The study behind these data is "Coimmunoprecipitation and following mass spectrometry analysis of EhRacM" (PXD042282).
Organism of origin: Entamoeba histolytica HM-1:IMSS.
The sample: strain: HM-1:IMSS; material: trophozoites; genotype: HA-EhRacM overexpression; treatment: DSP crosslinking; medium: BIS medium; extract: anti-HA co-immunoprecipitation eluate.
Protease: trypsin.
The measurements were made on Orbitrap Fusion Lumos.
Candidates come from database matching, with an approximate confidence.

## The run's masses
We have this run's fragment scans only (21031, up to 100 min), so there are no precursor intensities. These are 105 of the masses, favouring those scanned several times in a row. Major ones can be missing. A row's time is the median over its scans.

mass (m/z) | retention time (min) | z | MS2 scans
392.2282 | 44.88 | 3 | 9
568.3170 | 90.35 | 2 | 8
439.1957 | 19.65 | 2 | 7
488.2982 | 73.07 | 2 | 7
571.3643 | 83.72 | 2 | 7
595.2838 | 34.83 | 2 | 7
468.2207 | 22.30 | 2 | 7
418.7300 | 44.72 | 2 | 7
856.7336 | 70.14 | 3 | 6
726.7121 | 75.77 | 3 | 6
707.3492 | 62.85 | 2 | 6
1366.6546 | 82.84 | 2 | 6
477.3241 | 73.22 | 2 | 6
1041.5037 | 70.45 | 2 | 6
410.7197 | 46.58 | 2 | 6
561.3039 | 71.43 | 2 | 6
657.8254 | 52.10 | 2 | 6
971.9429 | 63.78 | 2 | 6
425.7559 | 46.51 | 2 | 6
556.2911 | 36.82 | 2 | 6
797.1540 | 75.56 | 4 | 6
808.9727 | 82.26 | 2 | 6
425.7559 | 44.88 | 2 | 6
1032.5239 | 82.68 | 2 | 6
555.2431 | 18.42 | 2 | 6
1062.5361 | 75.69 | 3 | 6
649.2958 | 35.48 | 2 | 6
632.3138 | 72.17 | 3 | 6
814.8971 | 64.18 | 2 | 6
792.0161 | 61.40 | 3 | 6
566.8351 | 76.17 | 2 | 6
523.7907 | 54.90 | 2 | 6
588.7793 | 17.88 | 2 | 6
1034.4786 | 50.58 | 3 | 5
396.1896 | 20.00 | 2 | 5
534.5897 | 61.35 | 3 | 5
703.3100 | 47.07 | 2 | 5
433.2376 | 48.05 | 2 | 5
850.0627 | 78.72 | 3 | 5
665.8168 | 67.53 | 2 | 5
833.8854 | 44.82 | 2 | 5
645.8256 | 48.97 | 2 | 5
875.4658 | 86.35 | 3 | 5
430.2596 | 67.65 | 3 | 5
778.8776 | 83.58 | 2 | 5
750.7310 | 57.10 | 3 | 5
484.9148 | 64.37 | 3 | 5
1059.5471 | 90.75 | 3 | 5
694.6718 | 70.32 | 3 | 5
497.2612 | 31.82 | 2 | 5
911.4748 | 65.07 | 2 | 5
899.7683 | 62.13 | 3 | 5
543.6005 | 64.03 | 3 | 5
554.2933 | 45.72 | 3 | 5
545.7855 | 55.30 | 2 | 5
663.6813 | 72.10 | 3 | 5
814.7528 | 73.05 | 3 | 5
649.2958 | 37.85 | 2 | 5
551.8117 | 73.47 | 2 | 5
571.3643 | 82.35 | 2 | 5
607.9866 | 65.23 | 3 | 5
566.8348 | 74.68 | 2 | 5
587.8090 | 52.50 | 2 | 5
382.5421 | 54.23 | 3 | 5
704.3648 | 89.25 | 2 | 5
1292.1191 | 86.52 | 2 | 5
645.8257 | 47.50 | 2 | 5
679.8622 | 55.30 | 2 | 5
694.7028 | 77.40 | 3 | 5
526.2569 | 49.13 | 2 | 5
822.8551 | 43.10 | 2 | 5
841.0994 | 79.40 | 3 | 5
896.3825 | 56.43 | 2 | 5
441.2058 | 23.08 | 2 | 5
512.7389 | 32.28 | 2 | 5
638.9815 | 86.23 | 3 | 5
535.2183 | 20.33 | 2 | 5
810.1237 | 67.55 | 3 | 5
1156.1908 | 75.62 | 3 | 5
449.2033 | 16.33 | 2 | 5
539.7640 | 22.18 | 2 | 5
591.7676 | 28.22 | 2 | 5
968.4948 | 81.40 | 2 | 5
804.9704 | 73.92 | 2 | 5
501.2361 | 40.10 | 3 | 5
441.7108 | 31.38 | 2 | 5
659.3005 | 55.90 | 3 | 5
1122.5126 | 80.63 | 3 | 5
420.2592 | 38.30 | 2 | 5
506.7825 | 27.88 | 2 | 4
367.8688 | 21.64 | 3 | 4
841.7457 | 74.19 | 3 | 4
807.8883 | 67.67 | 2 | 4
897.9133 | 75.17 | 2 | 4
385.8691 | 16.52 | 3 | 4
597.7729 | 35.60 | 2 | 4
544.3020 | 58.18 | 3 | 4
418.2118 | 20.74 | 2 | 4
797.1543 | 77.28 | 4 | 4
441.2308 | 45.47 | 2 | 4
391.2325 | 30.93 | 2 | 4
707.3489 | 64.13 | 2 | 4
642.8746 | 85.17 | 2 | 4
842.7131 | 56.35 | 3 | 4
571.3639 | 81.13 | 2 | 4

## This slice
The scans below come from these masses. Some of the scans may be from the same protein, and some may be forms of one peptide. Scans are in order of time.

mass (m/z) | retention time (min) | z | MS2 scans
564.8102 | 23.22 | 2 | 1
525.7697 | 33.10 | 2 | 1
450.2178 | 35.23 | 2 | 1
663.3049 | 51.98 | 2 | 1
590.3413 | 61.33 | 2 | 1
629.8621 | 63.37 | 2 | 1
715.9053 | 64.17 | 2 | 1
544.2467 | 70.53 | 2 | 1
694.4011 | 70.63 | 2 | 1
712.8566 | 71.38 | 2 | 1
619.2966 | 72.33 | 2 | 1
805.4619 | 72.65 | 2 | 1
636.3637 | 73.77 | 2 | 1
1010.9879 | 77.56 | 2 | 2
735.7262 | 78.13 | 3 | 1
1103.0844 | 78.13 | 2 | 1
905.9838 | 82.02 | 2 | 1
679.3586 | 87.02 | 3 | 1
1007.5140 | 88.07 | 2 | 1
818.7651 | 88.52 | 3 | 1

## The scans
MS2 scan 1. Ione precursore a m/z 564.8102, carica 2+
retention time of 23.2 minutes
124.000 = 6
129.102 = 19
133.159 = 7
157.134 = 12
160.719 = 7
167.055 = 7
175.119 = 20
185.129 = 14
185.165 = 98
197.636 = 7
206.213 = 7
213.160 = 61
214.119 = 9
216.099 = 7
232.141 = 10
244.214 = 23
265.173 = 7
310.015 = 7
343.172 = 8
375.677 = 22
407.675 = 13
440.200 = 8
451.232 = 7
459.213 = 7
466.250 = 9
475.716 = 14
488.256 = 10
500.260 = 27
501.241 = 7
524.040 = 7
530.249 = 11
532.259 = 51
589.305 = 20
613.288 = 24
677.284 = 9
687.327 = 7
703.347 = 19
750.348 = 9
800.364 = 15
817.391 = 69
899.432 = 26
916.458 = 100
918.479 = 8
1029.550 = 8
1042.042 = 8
Ions assigned: y(1) (175.119), a(2) (185.165), b(2) (213.160), internal VN (214.119), internal NT (216.099), y(2) (232.141), y(3)-NH3 (343.172), y(4) (488.256), y(5) (589.305), y(6) (703.347), y(7)-NH3 (800.364), y(7) (817.391), y(8)-NH3 (899.432), y(8) (916.458), y(9) (1029.550)
Assignment: VIVNNTQQGR
Est. probability: 99%

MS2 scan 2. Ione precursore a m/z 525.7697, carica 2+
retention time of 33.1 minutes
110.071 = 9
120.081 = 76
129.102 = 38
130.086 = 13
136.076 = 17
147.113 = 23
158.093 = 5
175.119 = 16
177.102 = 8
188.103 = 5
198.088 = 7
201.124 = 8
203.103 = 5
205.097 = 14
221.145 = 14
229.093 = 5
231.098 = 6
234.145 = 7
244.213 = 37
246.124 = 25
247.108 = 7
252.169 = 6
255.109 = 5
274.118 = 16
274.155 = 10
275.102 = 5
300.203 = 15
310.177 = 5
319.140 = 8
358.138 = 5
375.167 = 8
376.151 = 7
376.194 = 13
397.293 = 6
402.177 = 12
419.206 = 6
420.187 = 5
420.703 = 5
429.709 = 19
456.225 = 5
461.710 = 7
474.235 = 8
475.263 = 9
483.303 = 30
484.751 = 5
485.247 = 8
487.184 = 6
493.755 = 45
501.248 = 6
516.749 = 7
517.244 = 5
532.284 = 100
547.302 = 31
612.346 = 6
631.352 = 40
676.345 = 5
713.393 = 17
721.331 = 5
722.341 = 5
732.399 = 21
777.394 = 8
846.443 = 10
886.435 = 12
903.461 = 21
Ions assigned: immonium F (120.081), y(1)-NH3 (158.093), y(1) (175.119), a(2) (177.102), internal TV (201.124), b(2) (205.097), b(3) (319.140), y(3) (376.194), b(4)-H2O (402.177), b(4) (420.187), y(4) (475.263), b(5)-H2O (501.248), y(5) (532.284), y(6) (631.352), y(7) (732.399), y(8) (846.443), y(9)-NH3 (886.435), y(9) (903.461)
Assignment: FGNTVGVSNR
Est. probability: 99%

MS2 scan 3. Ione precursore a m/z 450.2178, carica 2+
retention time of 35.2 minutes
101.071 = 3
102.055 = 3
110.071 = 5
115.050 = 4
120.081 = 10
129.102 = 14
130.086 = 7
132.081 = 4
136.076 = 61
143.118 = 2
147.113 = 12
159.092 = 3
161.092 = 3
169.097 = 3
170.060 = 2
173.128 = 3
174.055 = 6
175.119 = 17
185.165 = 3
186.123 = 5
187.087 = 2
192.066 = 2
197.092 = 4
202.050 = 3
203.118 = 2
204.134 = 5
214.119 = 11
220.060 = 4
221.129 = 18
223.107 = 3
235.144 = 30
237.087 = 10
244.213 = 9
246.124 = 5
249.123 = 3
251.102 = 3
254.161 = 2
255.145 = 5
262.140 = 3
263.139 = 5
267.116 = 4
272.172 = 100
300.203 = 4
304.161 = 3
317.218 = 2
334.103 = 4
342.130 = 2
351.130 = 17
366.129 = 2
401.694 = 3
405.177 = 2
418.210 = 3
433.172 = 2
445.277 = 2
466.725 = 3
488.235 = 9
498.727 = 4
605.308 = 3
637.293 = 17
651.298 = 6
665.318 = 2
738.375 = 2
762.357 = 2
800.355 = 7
Ions assigned: immonium Y (136.076), y(1) (175.119), internal YS-CO (223.107), a(2) (235.144), internal YS (251.102), y(2)-H2O (254.161), y(2)-NH3 (255.145), b(2) (263.139), y(2) (272.172), internal SYD (366.129), y(5) (637.293), y(6) (800.355)
Assignment: VYSYDPR
Est. probability: 98%

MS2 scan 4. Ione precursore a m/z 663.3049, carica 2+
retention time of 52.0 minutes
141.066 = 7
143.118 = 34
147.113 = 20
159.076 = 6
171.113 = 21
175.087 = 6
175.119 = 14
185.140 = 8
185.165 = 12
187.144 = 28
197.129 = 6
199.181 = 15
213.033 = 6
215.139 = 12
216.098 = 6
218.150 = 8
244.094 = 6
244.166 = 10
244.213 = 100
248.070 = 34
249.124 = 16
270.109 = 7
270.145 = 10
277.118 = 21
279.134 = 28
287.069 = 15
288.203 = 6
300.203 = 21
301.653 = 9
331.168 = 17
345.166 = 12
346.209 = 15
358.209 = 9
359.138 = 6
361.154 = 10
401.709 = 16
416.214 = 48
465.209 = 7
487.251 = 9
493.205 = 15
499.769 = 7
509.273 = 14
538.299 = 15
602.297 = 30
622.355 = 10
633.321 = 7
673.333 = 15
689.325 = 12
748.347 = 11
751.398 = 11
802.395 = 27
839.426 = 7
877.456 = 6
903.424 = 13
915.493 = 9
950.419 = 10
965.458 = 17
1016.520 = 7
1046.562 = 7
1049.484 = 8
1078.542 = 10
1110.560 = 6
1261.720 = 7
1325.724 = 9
Ions assigned: y(1) (147.113), b(2) (248.070), b(3) (361.154), y(4) (416.214), y(5) (487.251), y(8) (802.395), y(9) (965.458), y(10) (1078.542)
Assignment: SC(cam)LYDSLAPGDK
Est. probability: 99%

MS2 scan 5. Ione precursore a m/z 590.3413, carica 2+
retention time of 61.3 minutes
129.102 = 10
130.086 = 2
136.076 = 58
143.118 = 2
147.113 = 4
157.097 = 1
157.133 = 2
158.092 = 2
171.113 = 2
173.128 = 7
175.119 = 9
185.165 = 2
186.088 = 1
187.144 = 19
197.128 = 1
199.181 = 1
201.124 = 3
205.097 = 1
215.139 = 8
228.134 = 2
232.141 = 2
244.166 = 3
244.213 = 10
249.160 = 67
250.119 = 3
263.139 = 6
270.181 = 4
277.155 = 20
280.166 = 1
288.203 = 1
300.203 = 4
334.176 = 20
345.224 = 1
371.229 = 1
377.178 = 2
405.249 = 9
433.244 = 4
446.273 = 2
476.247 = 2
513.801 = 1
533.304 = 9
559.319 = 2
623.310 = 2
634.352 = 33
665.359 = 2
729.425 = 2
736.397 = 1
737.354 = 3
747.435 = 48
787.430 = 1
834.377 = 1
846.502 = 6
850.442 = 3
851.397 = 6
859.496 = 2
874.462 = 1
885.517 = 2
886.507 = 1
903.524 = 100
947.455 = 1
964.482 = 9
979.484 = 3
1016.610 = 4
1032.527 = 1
Ions assigned: internal GV-CO (129.102), immonium Y (136.076), internal IG-CO (143.118), internal GV (157.097), y(1)-NH3 (158.092), internal IG (171.113), y(1) (175.119), internal IT-CO (187.144), internal IT-H2O (197.128), internal IT (215.139), y(2) (232.141), a(2) (249.160), internal IGV (270.181), b(2) (277.155), b(3) (334.176), y(3) (345.224), internal GVIT (371.229), a(4) (405.249), b(4) (433.244), y(4) (446.273), y(5) (533.304), y(6) (634.352), y(7)-H2O (729.425), y(7) (747.435), y(8) (846.502), y(9)-H2O (885.517), y(9)-NH3 (886.507), y(9) (903.524), y(10) (1016.610)
Assignment: YIGVITSTLGR
Est. probability: 99%

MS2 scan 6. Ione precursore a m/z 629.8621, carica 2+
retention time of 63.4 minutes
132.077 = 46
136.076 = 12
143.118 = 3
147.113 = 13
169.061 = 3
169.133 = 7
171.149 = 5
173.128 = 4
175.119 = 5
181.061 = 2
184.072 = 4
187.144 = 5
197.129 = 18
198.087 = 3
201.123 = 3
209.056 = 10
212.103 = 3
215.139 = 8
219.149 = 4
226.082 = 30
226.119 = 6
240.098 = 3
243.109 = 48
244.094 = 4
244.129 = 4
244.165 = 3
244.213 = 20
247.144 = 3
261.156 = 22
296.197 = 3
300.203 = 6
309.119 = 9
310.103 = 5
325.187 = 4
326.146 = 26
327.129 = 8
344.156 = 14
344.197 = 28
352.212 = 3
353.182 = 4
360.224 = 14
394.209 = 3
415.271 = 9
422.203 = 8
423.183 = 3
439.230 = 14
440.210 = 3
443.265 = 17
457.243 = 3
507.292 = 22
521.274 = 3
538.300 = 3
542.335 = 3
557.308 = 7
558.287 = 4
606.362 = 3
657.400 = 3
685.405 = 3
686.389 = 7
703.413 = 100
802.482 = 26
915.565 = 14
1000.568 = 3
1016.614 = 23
Ions assigned: y(1) (147.113), internal VP-CO (169.133), internal TL-CO (187.144), internal VP (197.129), internal TL (215.139), internal VF-CO (219.149), b(2)-NH3 (226.082), b(2) (243.109), y(2)-NH3 (244.129), internal VF (247.144), y(2) (261.156), internal VPV (296.197), b(3)-H2O (326.146), b(3)-NH3 (327.129), b(3) (344.156), internal PVF (344.197), y(6)++ (352.212), y(3) (360.224), b(4)-H2O (439.230), b(4)-NH3 (440.210), internal VPVF (443.265), b(4) (457.243), y(4) (507.292), b(5)-H2O (538.300), internal PVFVN (557.308), y(5) (606.362), y(6)-NH3 (686.389), y(6) (703.413), y(7) (802.482), y(8) (915.565), y(9) (1016.614)
Assignment: NQTLVPVFVNK
Est. probability: 99%

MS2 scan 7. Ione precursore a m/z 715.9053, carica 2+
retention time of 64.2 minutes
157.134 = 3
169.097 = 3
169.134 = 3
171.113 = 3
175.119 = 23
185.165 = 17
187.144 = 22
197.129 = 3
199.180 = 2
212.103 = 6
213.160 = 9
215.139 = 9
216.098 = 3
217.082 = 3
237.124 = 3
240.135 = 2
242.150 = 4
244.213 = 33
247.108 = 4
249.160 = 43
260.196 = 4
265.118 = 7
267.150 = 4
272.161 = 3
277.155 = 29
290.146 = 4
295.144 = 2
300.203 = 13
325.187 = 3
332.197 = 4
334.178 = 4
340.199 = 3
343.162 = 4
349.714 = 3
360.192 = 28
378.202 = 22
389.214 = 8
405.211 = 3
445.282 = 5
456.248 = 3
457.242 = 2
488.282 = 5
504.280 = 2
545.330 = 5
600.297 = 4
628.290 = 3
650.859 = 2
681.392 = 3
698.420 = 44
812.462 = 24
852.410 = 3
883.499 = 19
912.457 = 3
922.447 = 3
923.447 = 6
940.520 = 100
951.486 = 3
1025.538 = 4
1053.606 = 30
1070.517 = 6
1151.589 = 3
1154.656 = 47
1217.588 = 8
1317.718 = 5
Ions assigned: internal IG (171.113), y(1) (175.119), internal IV-CO (185.165), internal TI-CO (187.144), internal TI-H2O (197.129), internal NP (212.103), internal IV (213.160), internal TI (215.139), internal YT-CO (237.124), internal IGA (242.150), internal YT-H2O (247.108), a(2) (249.160), internal YT (265.118), internal TIG (272.161), b(2) (277.155), y(2) (290.146), internal NPI (325.187), y(6)++ (349.714), b(3)-H2O (360.192), b(3) (378.202), y(3) (389.214), y(4) (488.282), y(6)-NH3 (681.392), y(6) (698.420), y(7) (812.462), y(8) (883.499), y(9) (940.520), y(10) (1053.606), y(11) (1154.656), y(12) (1317.718)
Assignment: IYTIGANPIVVDR
Est. probability: 99%

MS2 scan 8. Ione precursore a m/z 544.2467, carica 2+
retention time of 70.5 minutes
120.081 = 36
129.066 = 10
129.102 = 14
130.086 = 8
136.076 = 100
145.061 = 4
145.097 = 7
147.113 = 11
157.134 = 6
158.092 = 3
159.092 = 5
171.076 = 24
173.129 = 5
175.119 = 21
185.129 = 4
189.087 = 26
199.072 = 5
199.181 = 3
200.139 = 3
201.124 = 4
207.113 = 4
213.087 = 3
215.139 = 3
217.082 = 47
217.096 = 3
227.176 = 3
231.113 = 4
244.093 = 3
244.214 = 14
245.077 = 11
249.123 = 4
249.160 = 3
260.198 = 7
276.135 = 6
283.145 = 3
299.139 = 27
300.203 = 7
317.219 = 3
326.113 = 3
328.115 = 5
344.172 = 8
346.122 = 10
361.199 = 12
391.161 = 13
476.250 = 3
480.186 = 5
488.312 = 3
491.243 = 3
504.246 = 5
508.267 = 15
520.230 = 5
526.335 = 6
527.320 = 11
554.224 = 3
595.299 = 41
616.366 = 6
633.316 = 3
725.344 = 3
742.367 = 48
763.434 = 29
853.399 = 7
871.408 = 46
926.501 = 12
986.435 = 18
Ions assigned: immonium F (120.081), y(1)-NH3 (158.092), immonium W (159.092), y(1) (175.119), a(2) (189.087), b(2)-H2O (199.072), b(2) (217.082), internal DE (245.077), b(3)-H2O (328.115), y(2)-NH3 (344.172), b(3) (346.122), y(2) (361.199), y(3)-NH3 (491.243), y(3) (508.267), y(4) (595.299), y(5)-NH3 (725.344), y(5) (742.367), y(6)-H2O (853.399), y(6) (871.408), y(7) (986.435)
Assignment: TDEFSFWR
Est. probability: 99%

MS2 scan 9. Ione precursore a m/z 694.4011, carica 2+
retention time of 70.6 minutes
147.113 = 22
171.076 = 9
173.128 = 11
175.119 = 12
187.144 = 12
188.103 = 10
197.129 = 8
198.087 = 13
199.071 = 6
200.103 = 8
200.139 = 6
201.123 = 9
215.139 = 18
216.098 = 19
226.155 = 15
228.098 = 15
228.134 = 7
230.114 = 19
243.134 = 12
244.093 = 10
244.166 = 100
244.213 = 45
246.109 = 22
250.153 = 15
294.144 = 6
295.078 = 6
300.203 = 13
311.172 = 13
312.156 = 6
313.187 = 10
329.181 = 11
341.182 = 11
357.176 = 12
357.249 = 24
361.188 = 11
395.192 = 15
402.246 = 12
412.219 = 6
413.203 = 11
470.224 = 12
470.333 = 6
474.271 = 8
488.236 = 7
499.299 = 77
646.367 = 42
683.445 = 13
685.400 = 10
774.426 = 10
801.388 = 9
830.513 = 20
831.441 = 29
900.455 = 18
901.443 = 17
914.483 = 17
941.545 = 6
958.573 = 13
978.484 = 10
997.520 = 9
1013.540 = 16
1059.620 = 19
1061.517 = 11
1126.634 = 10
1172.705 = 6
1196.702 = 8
Ions assigned: y(1) (147.113), internal SL-CO (173.128), internal LT-CO (187.144), a(2) (188.103), internal LT-H2O (197.129), b(2)-H2O (198.087), b(2)-NH3 (199.071), internal SL (201.123), internal LT (215.139), b(2) (216.098), y(2)-H2O (226.155), internal TQ (230.114), y(2) (244.166), b(3)-H2O (311.172), b(3)-NH3 (312.156), b(3) (329.181), y(3) (357.249), internal FNV (361.188), b(4)-H2O (412.219), b(4)-NH3 (413.203), y(4) (470.333), internal FNVI (474.271), y(6) (683.445), parent-H2O++ (685.400), b(7)-H2O (801.388), y(7) (830.513), b(8)-H2O (900.455), b(8)-NH3 (901.443), y(8)-NH3 (941.545), y(8) (958.573), b(9)-H2O (1013.540), y(9) (1059.620), b(10)-H2O (1126.634), y(10) (1172.705)
Assignment: QSLTQFNVILPK
Est. probability: 99%
Probable second peptide in the scan: SGTLEINELM(ox)M(ox)GQFPGGIR, 3+, precursor 694.67. Ions: y(1) (175.119), b(3) (246.109), y(4) (402.246), b(5) (488.236), y(5) (499.299), y(6) (646.367), y(7) (774.426), y(8) (831.441), y(9) (978.484)

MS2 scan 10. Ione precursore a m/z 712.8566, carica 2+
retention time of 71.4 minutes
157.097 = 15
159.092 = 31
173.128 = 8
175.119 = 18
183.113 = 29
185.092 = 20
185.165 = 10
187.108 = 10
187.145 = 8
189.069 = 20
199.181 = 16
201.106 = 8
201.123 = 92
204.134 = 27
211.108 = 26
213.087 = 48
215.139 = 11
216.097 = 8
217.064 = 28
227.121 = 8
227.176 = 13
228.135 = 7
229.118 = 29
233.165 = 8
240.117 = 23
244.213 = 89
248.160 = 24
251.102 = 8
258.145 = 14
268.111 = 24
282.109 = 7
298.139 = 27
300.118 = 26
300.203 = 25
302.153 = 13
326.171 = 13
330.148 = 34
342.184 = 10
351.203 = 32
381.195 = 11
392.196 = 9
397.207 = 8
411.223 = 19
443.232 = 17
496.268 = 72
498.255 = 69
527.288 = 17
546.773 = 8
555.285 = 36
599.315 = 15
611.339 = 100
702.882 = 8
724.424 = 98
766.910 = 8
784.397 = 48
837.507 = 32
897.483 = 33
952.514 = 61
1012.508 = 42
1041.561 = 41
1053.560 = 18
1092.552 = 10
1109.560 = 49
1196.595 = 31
Ions assigned: y(2)-NH3 (187.108), a(2) (201.123), y(2) (204.134), b(2)-H2O (211.108), b(2) (229.118), internal SPD-H2O (282.109), b(3)-H2O (298.139), internal SPD (300.118), internal PDL (326.171), y(3) (351.203), internal PDLA (397.207), y(10)-NH3++ (546.773), y(10)++ (555.285), y(5) (599.315), y(7) (784.397), y(8) (897.483), y(9) (1012.508), y(10) (1109.560), y(11) (1196.595)
Assignment: EVSPDLANTFFGK
Est. probability: 99%

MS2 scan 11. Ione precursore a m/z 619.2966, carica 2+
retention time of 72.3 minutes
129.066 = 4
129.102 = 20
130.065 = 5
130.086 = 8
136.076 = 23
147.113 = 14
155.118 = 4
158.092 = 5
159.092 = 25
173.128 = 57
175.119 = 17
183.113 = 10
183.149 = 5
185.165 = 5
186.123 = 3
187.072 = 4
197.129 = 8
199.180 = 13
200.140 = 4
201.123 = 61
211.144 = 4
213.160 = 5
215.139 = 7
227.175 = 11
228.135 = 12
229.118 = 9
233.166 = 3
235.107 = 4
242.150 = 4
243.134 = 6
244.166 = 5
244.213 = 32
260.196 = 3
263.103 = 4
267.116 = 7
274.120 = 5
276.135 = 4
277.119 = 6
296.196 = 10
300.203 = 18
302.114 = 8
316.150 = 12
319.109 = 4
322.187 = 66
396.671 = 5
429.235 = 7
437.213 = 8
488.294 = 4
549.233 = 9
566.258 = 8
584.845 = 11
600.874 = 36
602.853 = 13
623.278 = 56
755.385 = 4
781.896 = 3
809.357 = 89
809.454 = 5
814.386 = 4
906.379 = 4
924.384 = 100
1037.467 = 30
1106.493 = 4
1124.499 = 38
Ions assigned: y(1)-NH3 (158.092), immonium W (159.092), a(2) (173.128), y(1) (175.119), b(2)-H2O (183.113), internal GE (187.072), b(2) (201.123), internal ID (229.118), internal DF-CO (235.107), internal DF (263.103), internal DW-CO (274.120), b(3)-H2O (296.196), internal DW (302.114), internal SID (316.150), y(2) (322.187), y(6)-NH3++ (396.671), b(4) (429.235), y(3) (437.213), y(4)-NH3 (549.233), y(4) (566.258), y(5) (623.278), y(6) (809.357), y(7)-H2O (906.379), y(7) (924.384), y(8) (1037.467), y(9)-H2O (1106.493), y(9) (1124.499)
Assignment: LSIDWGEDFR
Est. probability: 99%

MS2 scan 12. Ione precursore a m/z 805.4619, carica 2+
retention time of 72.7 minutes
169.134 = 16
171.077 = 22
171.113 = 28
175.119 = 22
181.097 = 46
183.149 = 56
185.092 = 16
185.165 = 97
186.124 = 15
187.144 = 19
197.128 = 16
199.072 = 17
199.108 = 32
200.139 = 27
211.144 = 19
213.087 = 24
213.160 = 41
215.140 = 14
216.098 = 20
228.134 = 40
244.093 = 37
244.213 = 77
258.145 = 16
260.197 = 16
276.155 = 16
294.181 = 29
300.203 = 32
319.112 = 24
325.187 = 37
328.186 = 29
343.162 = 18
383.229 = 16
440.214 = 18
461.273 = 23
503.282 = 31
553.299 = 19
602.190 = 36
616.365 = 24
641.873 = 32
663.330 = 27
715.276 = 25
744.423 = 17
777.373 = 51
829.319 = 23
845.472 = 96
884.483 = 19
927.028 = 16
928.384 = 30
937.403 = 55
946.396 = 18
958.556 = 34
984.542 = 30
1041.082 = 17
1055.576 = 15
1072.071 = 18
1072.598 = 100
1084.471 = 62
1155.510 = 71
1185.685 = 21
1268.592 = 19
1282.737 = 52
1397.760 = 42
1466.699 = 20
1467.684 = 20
Ions assigned: a(2) (185.165), b(2) (213.160), y(2)-H2O (258.145), y(2) (276.155), internal PIN (325.187), b(3) (328.186), internal DPIN (440.214), y(4) (503.282), y(5) (616.365), y(11)++ (641.873), y(6) (744.423), y(7) (845.472), y(8) (958.556), y(9)-NH3 (1055.576), y(9) (1072.598), y(10) (1185.685), y(11) (1282.737), y(12) (1397.760)
Assignment: IVDPINITQINIEK
Est. probability: 99%

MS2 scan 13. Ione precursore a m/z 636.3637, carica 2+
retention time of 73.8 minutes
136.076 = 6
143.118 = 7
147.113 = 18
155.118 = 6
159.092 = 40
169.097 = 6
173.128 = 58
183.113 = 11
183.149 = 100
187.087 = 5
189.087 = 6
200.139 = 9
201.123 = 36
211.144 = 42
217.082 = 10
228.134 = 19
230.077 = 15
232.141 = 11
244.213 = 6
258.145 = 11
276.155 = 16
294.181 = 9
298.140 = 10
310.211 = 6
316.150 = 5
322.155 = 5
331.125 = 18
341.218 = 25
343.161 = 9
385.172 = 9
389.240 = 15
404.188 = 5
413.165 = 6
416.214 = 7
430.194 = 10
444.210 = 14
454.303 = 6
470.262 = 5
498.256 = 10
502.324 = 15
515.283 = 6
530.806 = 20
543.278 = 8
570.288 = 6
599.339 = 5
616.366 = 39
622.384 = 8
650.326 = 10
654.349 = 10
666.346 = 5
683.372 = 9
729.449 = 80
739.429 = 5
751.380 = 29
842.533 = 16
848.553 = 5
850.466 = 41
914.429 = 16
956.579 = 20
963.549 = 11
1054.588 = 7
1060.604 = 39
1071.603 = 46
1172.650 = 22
Ions assigned: y(1) (147.113), a(2) (173.128), b(2)-H2O (183.113), internal TD-CO (189.087), internal NI-CO (200.139), b(2) (201.123), internal TD (217.082), internal NI (228.134), internal DN (230.077), y(2)-H2O (258.145), y(2) (276.155), b(3)-H2O (298.140), b(3) (316.150), internal TDN (331.125), internal NII (341.218), internal DNI (343.161), y(3) (389.240), b(4)-NH3 (413.165), b(4) (430.194), internal TDNI (444.210), internal IINL (454.303), internal NLLE (470.262), y(4) (502.324), a(5) (515.283), b(5) (543.278), y(5)-NH3 (599.339), y(5) (616.366), y(6) (729.449), y(7) (842.533), y(8) (956.579), y(9) (1071.603), y(10) (1172.650)
Assignment: VTDNIINLLEK
Est. probability: 99%

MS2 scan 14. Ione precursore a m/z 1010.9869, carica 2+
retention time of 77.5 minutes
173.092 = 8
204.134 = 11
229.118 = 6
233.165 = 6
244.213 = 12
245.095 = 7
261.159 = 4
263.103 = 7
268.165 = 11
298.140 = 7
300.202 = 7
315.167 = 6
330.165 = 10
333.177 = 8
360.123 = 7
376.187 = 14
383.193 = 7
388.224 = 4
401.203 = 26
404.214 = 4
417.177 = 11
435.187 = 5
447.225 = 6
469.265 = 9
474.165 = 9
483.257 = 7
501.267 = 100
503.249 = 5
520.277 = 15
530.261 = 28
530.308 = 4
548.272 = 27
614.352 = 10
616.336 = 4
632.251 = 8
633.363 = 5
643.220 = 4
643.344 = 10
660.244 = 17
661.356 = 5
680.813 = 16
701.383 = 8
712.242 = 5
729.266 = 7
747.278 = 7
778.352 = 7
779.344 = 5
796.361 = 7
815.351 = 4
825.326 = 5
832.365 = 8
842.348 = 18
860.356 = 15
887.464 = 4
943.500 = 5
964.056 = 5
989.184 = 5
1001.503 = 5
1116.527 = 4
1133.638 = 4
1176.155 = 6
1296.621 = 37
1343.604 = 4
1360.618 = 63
Ions assigned: b(2) (173.092), y(2) (204.134), internal LD (229.118), internal FI-CO (233.165), internal PM(ox) (245.095), internal FI (261.159), internal DF (263.103), b(3)-H2O (268.165), internal PAE (298.140), y(3)-H2O (315.167), internal TLD (330.165), y(3) (333.177), internal PM(ox)D (360.123), internal LDF (376.187), b(4)-H2O (383.193), b(4) (401.203), y(4) (404.214), internal PM(ox)DN (474.165), y(5)-H2O (483.257), y(5) (501.267), a(5) (520.277), b(5)-H2O (530.261), b(5) (548.272), y(6) (614.352), a(6) (633.363), b(6)-H2O (643.344), internal PM(ox)DNW (660.244), b(6) (661.356), y(12)++ (680.813), y(7) (701.383), internal PM(ox)DNWS (747.278), y(8) (887.464), y(9) (1001.503), y(10) (1116.527), y(12)-CH4SO (1296.621), y(12)-NH3 (1343.604), y(12) (1360.618)
Assignment: ATLDFIPM(ox)DNWSIPAEGK
Est. probability: 99%

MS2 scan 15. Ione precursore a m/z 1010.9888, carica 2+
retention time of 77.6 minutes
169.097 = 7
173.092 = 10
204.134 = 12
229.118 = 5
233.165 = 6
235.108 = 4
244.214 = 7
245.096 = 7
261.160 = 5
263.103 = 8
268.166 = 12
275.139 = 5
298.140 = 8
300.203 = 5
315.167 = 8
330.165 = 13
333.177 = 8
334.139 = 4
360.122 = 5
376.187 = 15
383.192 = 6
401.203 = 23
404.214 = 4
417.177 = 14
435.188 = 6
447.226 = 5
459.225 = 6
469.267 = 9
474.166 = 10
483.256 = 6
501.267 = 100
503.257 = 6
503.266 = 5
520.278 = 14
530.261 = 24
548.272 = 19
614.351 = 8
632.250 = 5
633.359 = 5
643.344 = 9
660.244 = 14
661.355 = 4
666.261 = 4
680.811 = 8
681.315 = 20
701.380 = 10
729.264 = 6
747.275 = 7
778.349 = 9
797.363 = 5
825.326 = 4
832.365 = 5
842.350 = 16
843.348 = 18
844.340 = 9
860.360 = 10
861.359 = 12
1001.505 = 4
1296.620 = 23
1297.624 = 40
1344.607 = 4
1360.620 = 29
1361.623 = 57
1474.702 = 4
Same precursor as scan 14 and at about the same time. Shared peaks include that scan's y(3), y(4), y(5), y(6), y(7), y(9), y(12) and y(12)++.
Ions assigned: internal PA (169.097), b(2) (173.092), y(2) (204.134), internal LD (229.118), internal FI-CO (233.165), internal DF-CO (235.108), internal PM(ox) (245.096), internal FI (261.160), internal DF (263.103), b(3)-H2O (268.166), internal PAE (298.140), y(3)-H2O (315.167), internal TLD (330.165), y(3) (333.177), internal PM(ox)D (360.122), internal LDF (376.187), b(4)-H2O (383.192), b(4) (401.203), y(4) (404.214), internal PM(ox)DN (474.166), y(5)-H2O (483.256), y(5) (501.267), a(5) (520.278), b(5)-H2O (530.261), b(5) (548.272), y(6) (614.351), a(6) (633.359), b(6)-H2O (643.344), internal PM(ox)DNW (660.244), b(6) (661.355), y(12)++ (680.811), y(7) (701.380), internal PM(ox)DNWS (747.275), y(9) (1001.505), y(12)-CH4SO (1296.620), y(12) (1360.620)
Assignment: ATLDFIPM(ox)DNWSIPAEGK
Est. probability: 99%

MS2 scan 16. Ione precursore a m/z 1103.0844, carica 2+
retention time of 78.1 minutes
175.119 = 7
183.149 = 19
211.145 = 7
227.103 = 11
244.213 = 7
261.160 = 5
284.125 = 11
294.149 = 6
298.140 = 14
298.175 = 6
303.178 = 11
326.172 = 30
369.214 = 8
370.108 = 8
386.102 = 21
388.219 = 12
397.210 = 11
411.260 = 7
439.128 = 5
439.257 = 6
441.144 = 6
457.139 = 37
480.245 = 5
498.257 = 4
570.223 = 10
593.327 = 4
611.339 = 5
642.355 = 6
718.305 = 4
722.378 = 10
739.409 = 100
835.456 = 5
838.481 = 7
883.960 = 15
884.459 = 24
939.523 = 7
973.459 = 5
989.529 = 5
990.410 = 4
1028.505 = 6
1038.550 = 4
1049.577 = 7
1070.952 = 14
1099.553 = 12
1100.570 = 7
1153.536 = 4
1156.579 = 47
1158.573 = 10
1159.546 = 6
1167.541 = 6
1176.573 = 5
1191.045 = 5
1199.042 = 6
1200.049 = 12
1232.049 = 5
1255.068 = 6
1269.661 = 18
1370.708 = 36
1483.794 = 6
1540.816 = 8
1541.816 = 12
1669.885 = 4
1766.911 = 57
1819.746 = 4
Ions assigned: y(1) (175.119), internal PL-CO (183.149), internal PL (211.145), internal PE (227.103), internal PEG (284.125), a(3) (298.175), y(2) (303.178), b(3) (326.172), internal LPEG (397.210), a(4) (411.260), b(4) (439.257), internal PEGIT (498.257), internal PEGITL (611.339), y(5) (642.355), b(7) (722.378), y(6) (739.409), b(8) (835.456), y(7) (838.481), y(16)++ (883.960), y(16)++ isotope (884.459), y(8) (939.523), b(10) (1049.577), y(9) (1099.553), y(10) (1156.579), y(11) (1269.661), y(12) (1370.708), y(13) (1483.794), y(14) (1540.816), y(14) isotope (1541.816), y(16) (1766.911)
Assignment: IDPLPEGITLGC(cam)TVPPLEQR
Est. probability: 99%

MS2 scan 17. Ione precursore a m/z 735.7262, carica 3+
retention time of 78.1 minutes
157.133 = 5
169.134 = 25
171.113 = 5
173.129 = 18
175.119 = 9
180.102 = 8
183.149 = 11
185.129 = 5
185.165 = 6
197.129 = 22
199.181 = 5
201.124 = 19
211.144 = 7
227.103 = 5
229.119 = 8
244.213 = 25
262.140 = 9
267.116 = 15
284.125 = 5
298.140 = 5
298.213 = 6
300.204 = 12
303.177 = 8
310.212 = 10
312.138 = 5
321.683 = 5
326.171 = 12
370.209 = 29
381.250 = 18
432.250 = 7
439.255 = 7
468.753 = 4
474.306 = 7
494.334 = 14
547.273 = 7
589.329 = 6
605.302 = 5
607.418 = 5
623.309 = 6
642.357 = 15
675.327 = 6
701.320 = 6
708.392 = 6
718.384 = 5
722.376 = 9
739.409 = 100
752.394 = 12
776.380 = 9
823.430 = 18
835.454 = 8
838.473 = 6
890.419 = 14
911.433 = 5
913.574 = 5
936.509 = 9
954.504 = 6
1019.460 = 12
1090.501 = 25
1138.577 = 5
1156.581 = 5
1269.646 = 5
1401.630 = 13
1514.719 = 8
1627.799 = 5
The same neutral mass as scan 16, in a different charge state and at about the same time. Recurring here: scan 16's b(8), y(1), y(2), y(5), y(6), y(7), y(10) and y(11).
Ions assigned: y(1) (175.119), a(2) (201.124), b(2) (229.119), internal PEG (284.125), y(2) (303.177), y(5)++ (321.683), b(3) (326.171), y(6)++ (370.209), b(4) (439.255), y(5) (642.357), b(7) (722.376), y(6) (739.409), b(8) (835.454), y(7) (838.473), b(9) (936.509), y(10)-H2O (1138.577), y(10) (1156.581), y(11) (1269.646)
Assignment: IDPLPEGITLGC(cam)TVPPLEQR
Est. probability: 99%

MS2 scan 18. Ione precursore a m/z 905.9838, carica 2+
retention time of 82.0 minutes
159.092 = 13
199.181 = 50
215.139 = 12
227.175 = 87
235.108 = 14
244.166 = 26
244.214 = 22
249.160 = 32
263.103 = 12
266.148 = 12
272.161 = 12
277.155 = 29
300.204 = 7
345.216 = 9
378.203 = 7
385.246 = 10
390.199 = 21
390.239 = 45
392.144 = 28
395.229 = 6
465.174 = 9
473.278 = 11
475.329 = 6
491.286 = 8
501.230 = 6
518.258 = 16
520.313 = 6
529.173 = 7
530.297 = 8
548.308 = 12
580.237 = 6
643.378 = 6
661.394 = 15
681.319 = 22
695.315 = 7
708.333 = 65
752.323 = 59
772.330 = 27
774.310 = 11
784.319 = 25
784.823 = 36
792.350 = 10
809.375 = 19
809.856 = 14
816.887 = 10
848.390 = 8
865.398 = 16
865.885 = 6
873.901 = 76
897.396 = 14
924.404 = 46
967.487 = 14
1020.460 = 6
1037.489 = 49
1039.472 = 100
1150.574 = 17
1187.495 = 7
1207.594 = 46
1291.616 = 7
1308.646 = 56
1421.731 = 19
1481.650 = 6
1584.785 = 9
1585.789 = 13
Ions assigned: a(2) (199.181), b(2) (227.175), internal LTG (272.161), internal YLT (378.203), internal LTGL (385.246), y(3) (390.199), b(3) (390.239), internal LYLT (491.286), y(4)-NH3 (501.230), y(4) (518.258), b(6)-H2O (643.378), b(6) (661.394), y(5) (681.319), y(6)-NH3 (792.350), y(6) (809.375), y(7) (924.404), y(8)-NH3 (1020.460), y(8) (1037.489), y(9) (1150.574), y(10) (1207.594), y(11)-NH3 (1291.616), y(11) (1308.646), y(12) (1421.731), y(13) (1584.785), y(13) isotope (1585.789)
Assignment: ILYLTGLLDQYQNEK
Est. probability: 99%

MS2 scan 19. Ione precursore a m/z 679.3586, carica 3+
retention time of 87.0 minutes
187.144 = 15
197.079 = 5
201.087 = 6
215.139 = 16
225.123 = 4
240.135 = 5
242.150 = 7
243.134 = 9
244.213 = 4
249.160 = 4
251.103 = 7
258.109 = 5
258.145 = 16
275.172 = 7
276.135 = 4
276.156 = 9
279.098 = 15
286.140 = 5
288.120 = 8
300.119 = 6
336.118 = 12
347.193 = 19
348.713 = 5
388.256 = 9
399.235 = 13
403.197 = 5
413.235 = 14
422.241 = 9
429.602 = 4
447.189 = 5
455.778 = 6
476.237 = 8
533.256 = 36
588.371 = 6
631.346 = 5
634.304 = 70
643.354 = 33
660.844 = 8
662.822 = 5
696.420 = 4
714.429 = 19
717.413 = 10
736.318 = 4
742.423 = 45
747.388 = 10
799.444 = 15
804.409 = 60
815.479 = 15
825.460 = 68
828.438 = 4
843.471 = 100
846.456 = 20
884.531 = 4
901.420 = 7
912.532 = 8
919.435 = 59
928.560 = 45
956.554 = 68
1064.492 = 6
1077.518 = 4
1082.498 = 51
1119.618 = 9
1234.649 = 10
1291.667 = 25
Ions assigned: a(2) (215.139), b(2)-H2O (225.123), b(2) (243.134), y(2)-NH3 (258.145), y(2) (275.172), y(3) (388.256), y(5) (588.371), b(5) (631.346), y(6) (717.413), y(7)-H2O (828.438), y(7) (846.456), b(9) (1077.518)
Assignment: ELLQFPSDFIEETVIQK
Est. probability: 90%

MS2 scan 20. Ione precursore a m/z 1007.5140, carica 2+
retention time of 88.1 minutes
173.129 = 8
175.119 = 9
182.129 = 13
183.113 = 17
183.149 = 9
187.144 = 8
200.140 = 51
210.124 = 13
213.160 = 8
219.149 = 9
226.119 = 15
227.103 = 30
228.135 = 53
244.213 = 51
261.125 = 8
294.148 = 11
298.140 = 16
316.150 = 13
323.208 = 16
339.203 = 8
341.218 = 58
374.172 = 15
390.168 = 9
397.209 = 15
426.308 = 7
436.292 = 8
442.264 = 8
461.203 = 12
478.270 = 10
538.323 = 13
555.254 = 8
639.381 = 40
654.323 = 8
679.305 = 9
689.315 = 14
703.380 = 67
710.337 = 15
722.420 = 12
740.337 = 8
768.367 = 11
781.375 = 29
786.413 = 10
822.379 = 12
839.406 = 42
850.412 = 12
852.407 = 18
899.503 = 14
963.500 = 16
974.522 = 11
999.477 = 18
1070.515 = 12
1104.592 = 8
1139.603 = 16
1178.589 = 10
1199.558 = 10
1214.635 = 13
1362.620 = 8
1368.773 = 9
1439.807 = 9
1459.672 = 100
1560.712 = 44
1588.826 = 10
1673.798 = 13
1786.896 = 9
Ions assigned: a(2) (200.140), b(2)-H2O (210.124), internal VL (213.160), b(2) (228.135), internal PY (261.125), b(3)-H2O (323.208), b(3) (341.218), internal PYE (390.168), b(4)-H2O (436.292), internal PYEA (461.203), b(5)-NH3 (538.323), internal PYEAFA (679.305), y(6) (710.337), y(7) (781.375), y(8) (852.407), y(9) (999.477), y(10) (1070.515), y(11) (1199.558), y(12) (1362.620), y(13) (1459.672), y(14) (1560.712), y(15) (1673.798), y(16) (1786.896)
Assignment: QVLITPYEAFAAFDDSVK
Est. probability: 99%

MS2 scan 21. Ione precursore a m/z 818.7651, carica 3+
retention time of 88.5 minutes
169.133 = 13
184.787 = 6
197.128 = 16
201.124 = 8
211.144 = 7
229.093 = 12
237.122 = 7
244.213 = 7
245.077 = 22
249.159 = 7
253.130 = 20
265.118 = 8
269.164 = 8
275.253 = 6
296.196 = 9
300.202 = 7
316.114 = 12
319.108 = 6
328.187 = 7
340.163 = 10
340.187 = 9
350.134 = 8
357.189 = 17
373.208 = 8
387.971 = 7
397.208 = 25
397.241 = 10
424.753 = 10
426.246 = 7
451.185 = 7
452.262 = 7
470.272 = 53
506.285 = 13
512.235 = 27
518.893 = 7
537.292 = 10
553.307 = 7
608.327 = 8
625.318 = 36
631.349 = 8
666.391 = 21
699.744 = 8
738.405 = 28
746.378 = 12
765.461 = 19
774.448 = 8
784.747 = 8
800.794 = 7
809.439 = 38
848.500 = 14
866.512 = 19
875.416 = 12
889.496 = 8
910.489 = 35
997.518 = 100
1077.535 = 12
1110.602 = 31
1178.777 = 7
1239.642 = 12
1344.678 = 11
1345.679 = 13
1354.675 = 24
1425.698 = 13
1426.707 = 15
Ions assigned: internal PV-CO (169.133), internal PV (197.128), internal VT (201.124), internal IP (211.144), b(2) (229.093), internal TY-CO (237.122), internal DE (245.077), internal TY (265.118), internal PVV (296.196), internal ADE (316.114), b(3)-NH3 (340.163), internal YAD (350.134), b(3) (357.189), internal ISTA (373.208), y(3) (397.208), b(8)-H2O++ (424.753), internal TYAD (451.185), b(4)-H2O (452.262), b(4) (470.272), b(9)-H2O++ (506.285), y(4) (512.235), b(11)++ (608.327), y(5) (625.318), b(6) (666.391), y(6) (738.405), b(7) (765.461), y(7) (809.439), b(8)-H2O (848.500), b(8) (866.512), y(8) (910.489), y(9) (997.518), y(10) (1110.602), y(11) (1239.642), b(12) (1344.678), b(12) isotope (1345.679), y(12) (1354.675), y(13) (1425.698), y(13) isotope (1426.707)
Assignment: NNKIPVVTYADEISTAILDSYK
Est. probability: 99%

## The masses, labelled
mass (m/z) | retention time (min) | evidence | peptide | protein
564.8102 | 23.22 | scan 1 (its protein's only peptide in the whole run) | VIVNNTQQGR | NTF2 domain-containing protein (C4MAD6) (rests on one peptide)
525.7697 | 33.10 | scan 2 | FGNTVGVSNR | Uncharacterized protein (C4M1F9)
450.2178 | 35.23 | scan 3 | VYSYDPR | 2-(3-amino-3-carboxypropyl)histidine synthase subunit 1 (C4LWV1)
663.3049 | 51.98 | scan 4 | SC(cam)LYDSLAPGDK | UDENN domain-containing protein (C4M7Q3)
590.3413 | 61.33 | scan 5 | YIGVITSTLGR | 2-(3-amino-3-carboxypropyl)histidine synthase subunit 1 (C4LWV1)
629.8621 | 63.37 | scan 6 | NQTLVPVFVNK | 2-(3-amino-3-carboxypropyl)histidine synthase subunit 1 (C4LWV1)
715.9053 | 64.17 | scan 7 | IYTIGANPIVVDR | UDENN domain-containing protein (C4M7Q3)
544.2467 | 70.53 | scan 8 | TDEFSFWR | UDENN domain-containing protein (C4M7Q3)
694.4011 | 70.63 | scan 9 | QSLTQFNVILPK | 2-(3-amino-3-carboxypropyl)histidine synthase subunit 1 (C4LWV1)
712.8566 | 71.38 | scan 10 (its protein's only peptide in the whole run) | EVSPDLANTFFGK | TBC1 domain family member 23 (C4LSU8) (rests on one peptide)
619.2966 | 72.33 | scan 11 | LSIDWGEDFR | 2-(3-amino-3-carboxypropyl)histidine synthase subunit 1 (C4LWV1)
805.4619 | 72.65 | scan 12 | IVDPINITQINIEK | Uncharacterized protein (C4M1F9)
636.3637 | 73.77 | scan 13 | VTDNIINLLEK | 2-(3-amino-3-carboxypropyl)histidine synthase subunit 1 (C4LWV1)
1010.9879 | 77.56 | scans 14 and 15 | ATLDFIPM(ox)DNWSIPAEGK | 2-(3-amino-3-carboxypropyl)histidine synthase subunit 1 (C4LWV1)
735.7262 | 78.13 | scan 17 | IDPLPEGITLGC(cam)TVPPLEQR | 2-(3-amino-3-carboxypropyl)histidine synthase subunit 1 (C4LWV1)
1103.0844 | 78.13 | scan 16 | IDPLPEGITLGC(cam)TVPPLEQR | 2-(3-amino-3-carboxypropyl)histidine synthase subunit 1 (C4LWV1)
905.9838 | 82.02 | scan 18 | ILYLTGLLDQYQNEK | Uncharacterized protein (C4M1F9)
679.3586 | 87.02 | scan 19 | ELLQFPSDFIEETVIQK | UDENN domain-containing protein (C4M7Q3)
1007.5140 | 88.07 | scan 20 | QVLITPYEAFAAFDDSVK | 2-(3-amino-3-carboxypropyl)histidine synthase subunit 1 (C4LWV1)
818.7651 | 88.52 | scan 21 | NNKIPVVTYADEISTAILDSYK | 2-(3-amino-3-carboxypropyl)histidine synthase subunit 1 (C4LWV1)

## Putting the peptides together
- Scans 2, 12 and 18: 3 peptides of Uncharacterized protein (EHI_192280, C4M1F9). These scans cover residues 4-17, 641-655 and 775-784 of its 1177 residues.
- Scans 3, 5, 6, 9, 11, 13, 14, 15, 16, 17, 20 and 21: 10 peptides of 2-(3-amino-3-carboxypropyl)histidine synthase subunit 1 (EHI_199050, C4LWV1). These scans cover residues 139-170, 196-213, 232-242, 248-280 and 293-338 of its 344 residues.
- Scans 4, 7, 8 and 19: 4 peptides of UDENN domain-containing protein (EHI_120870, C4M7Q3). These scans cover residues 39-46, 116-145 and 235-246 of its 646 residues.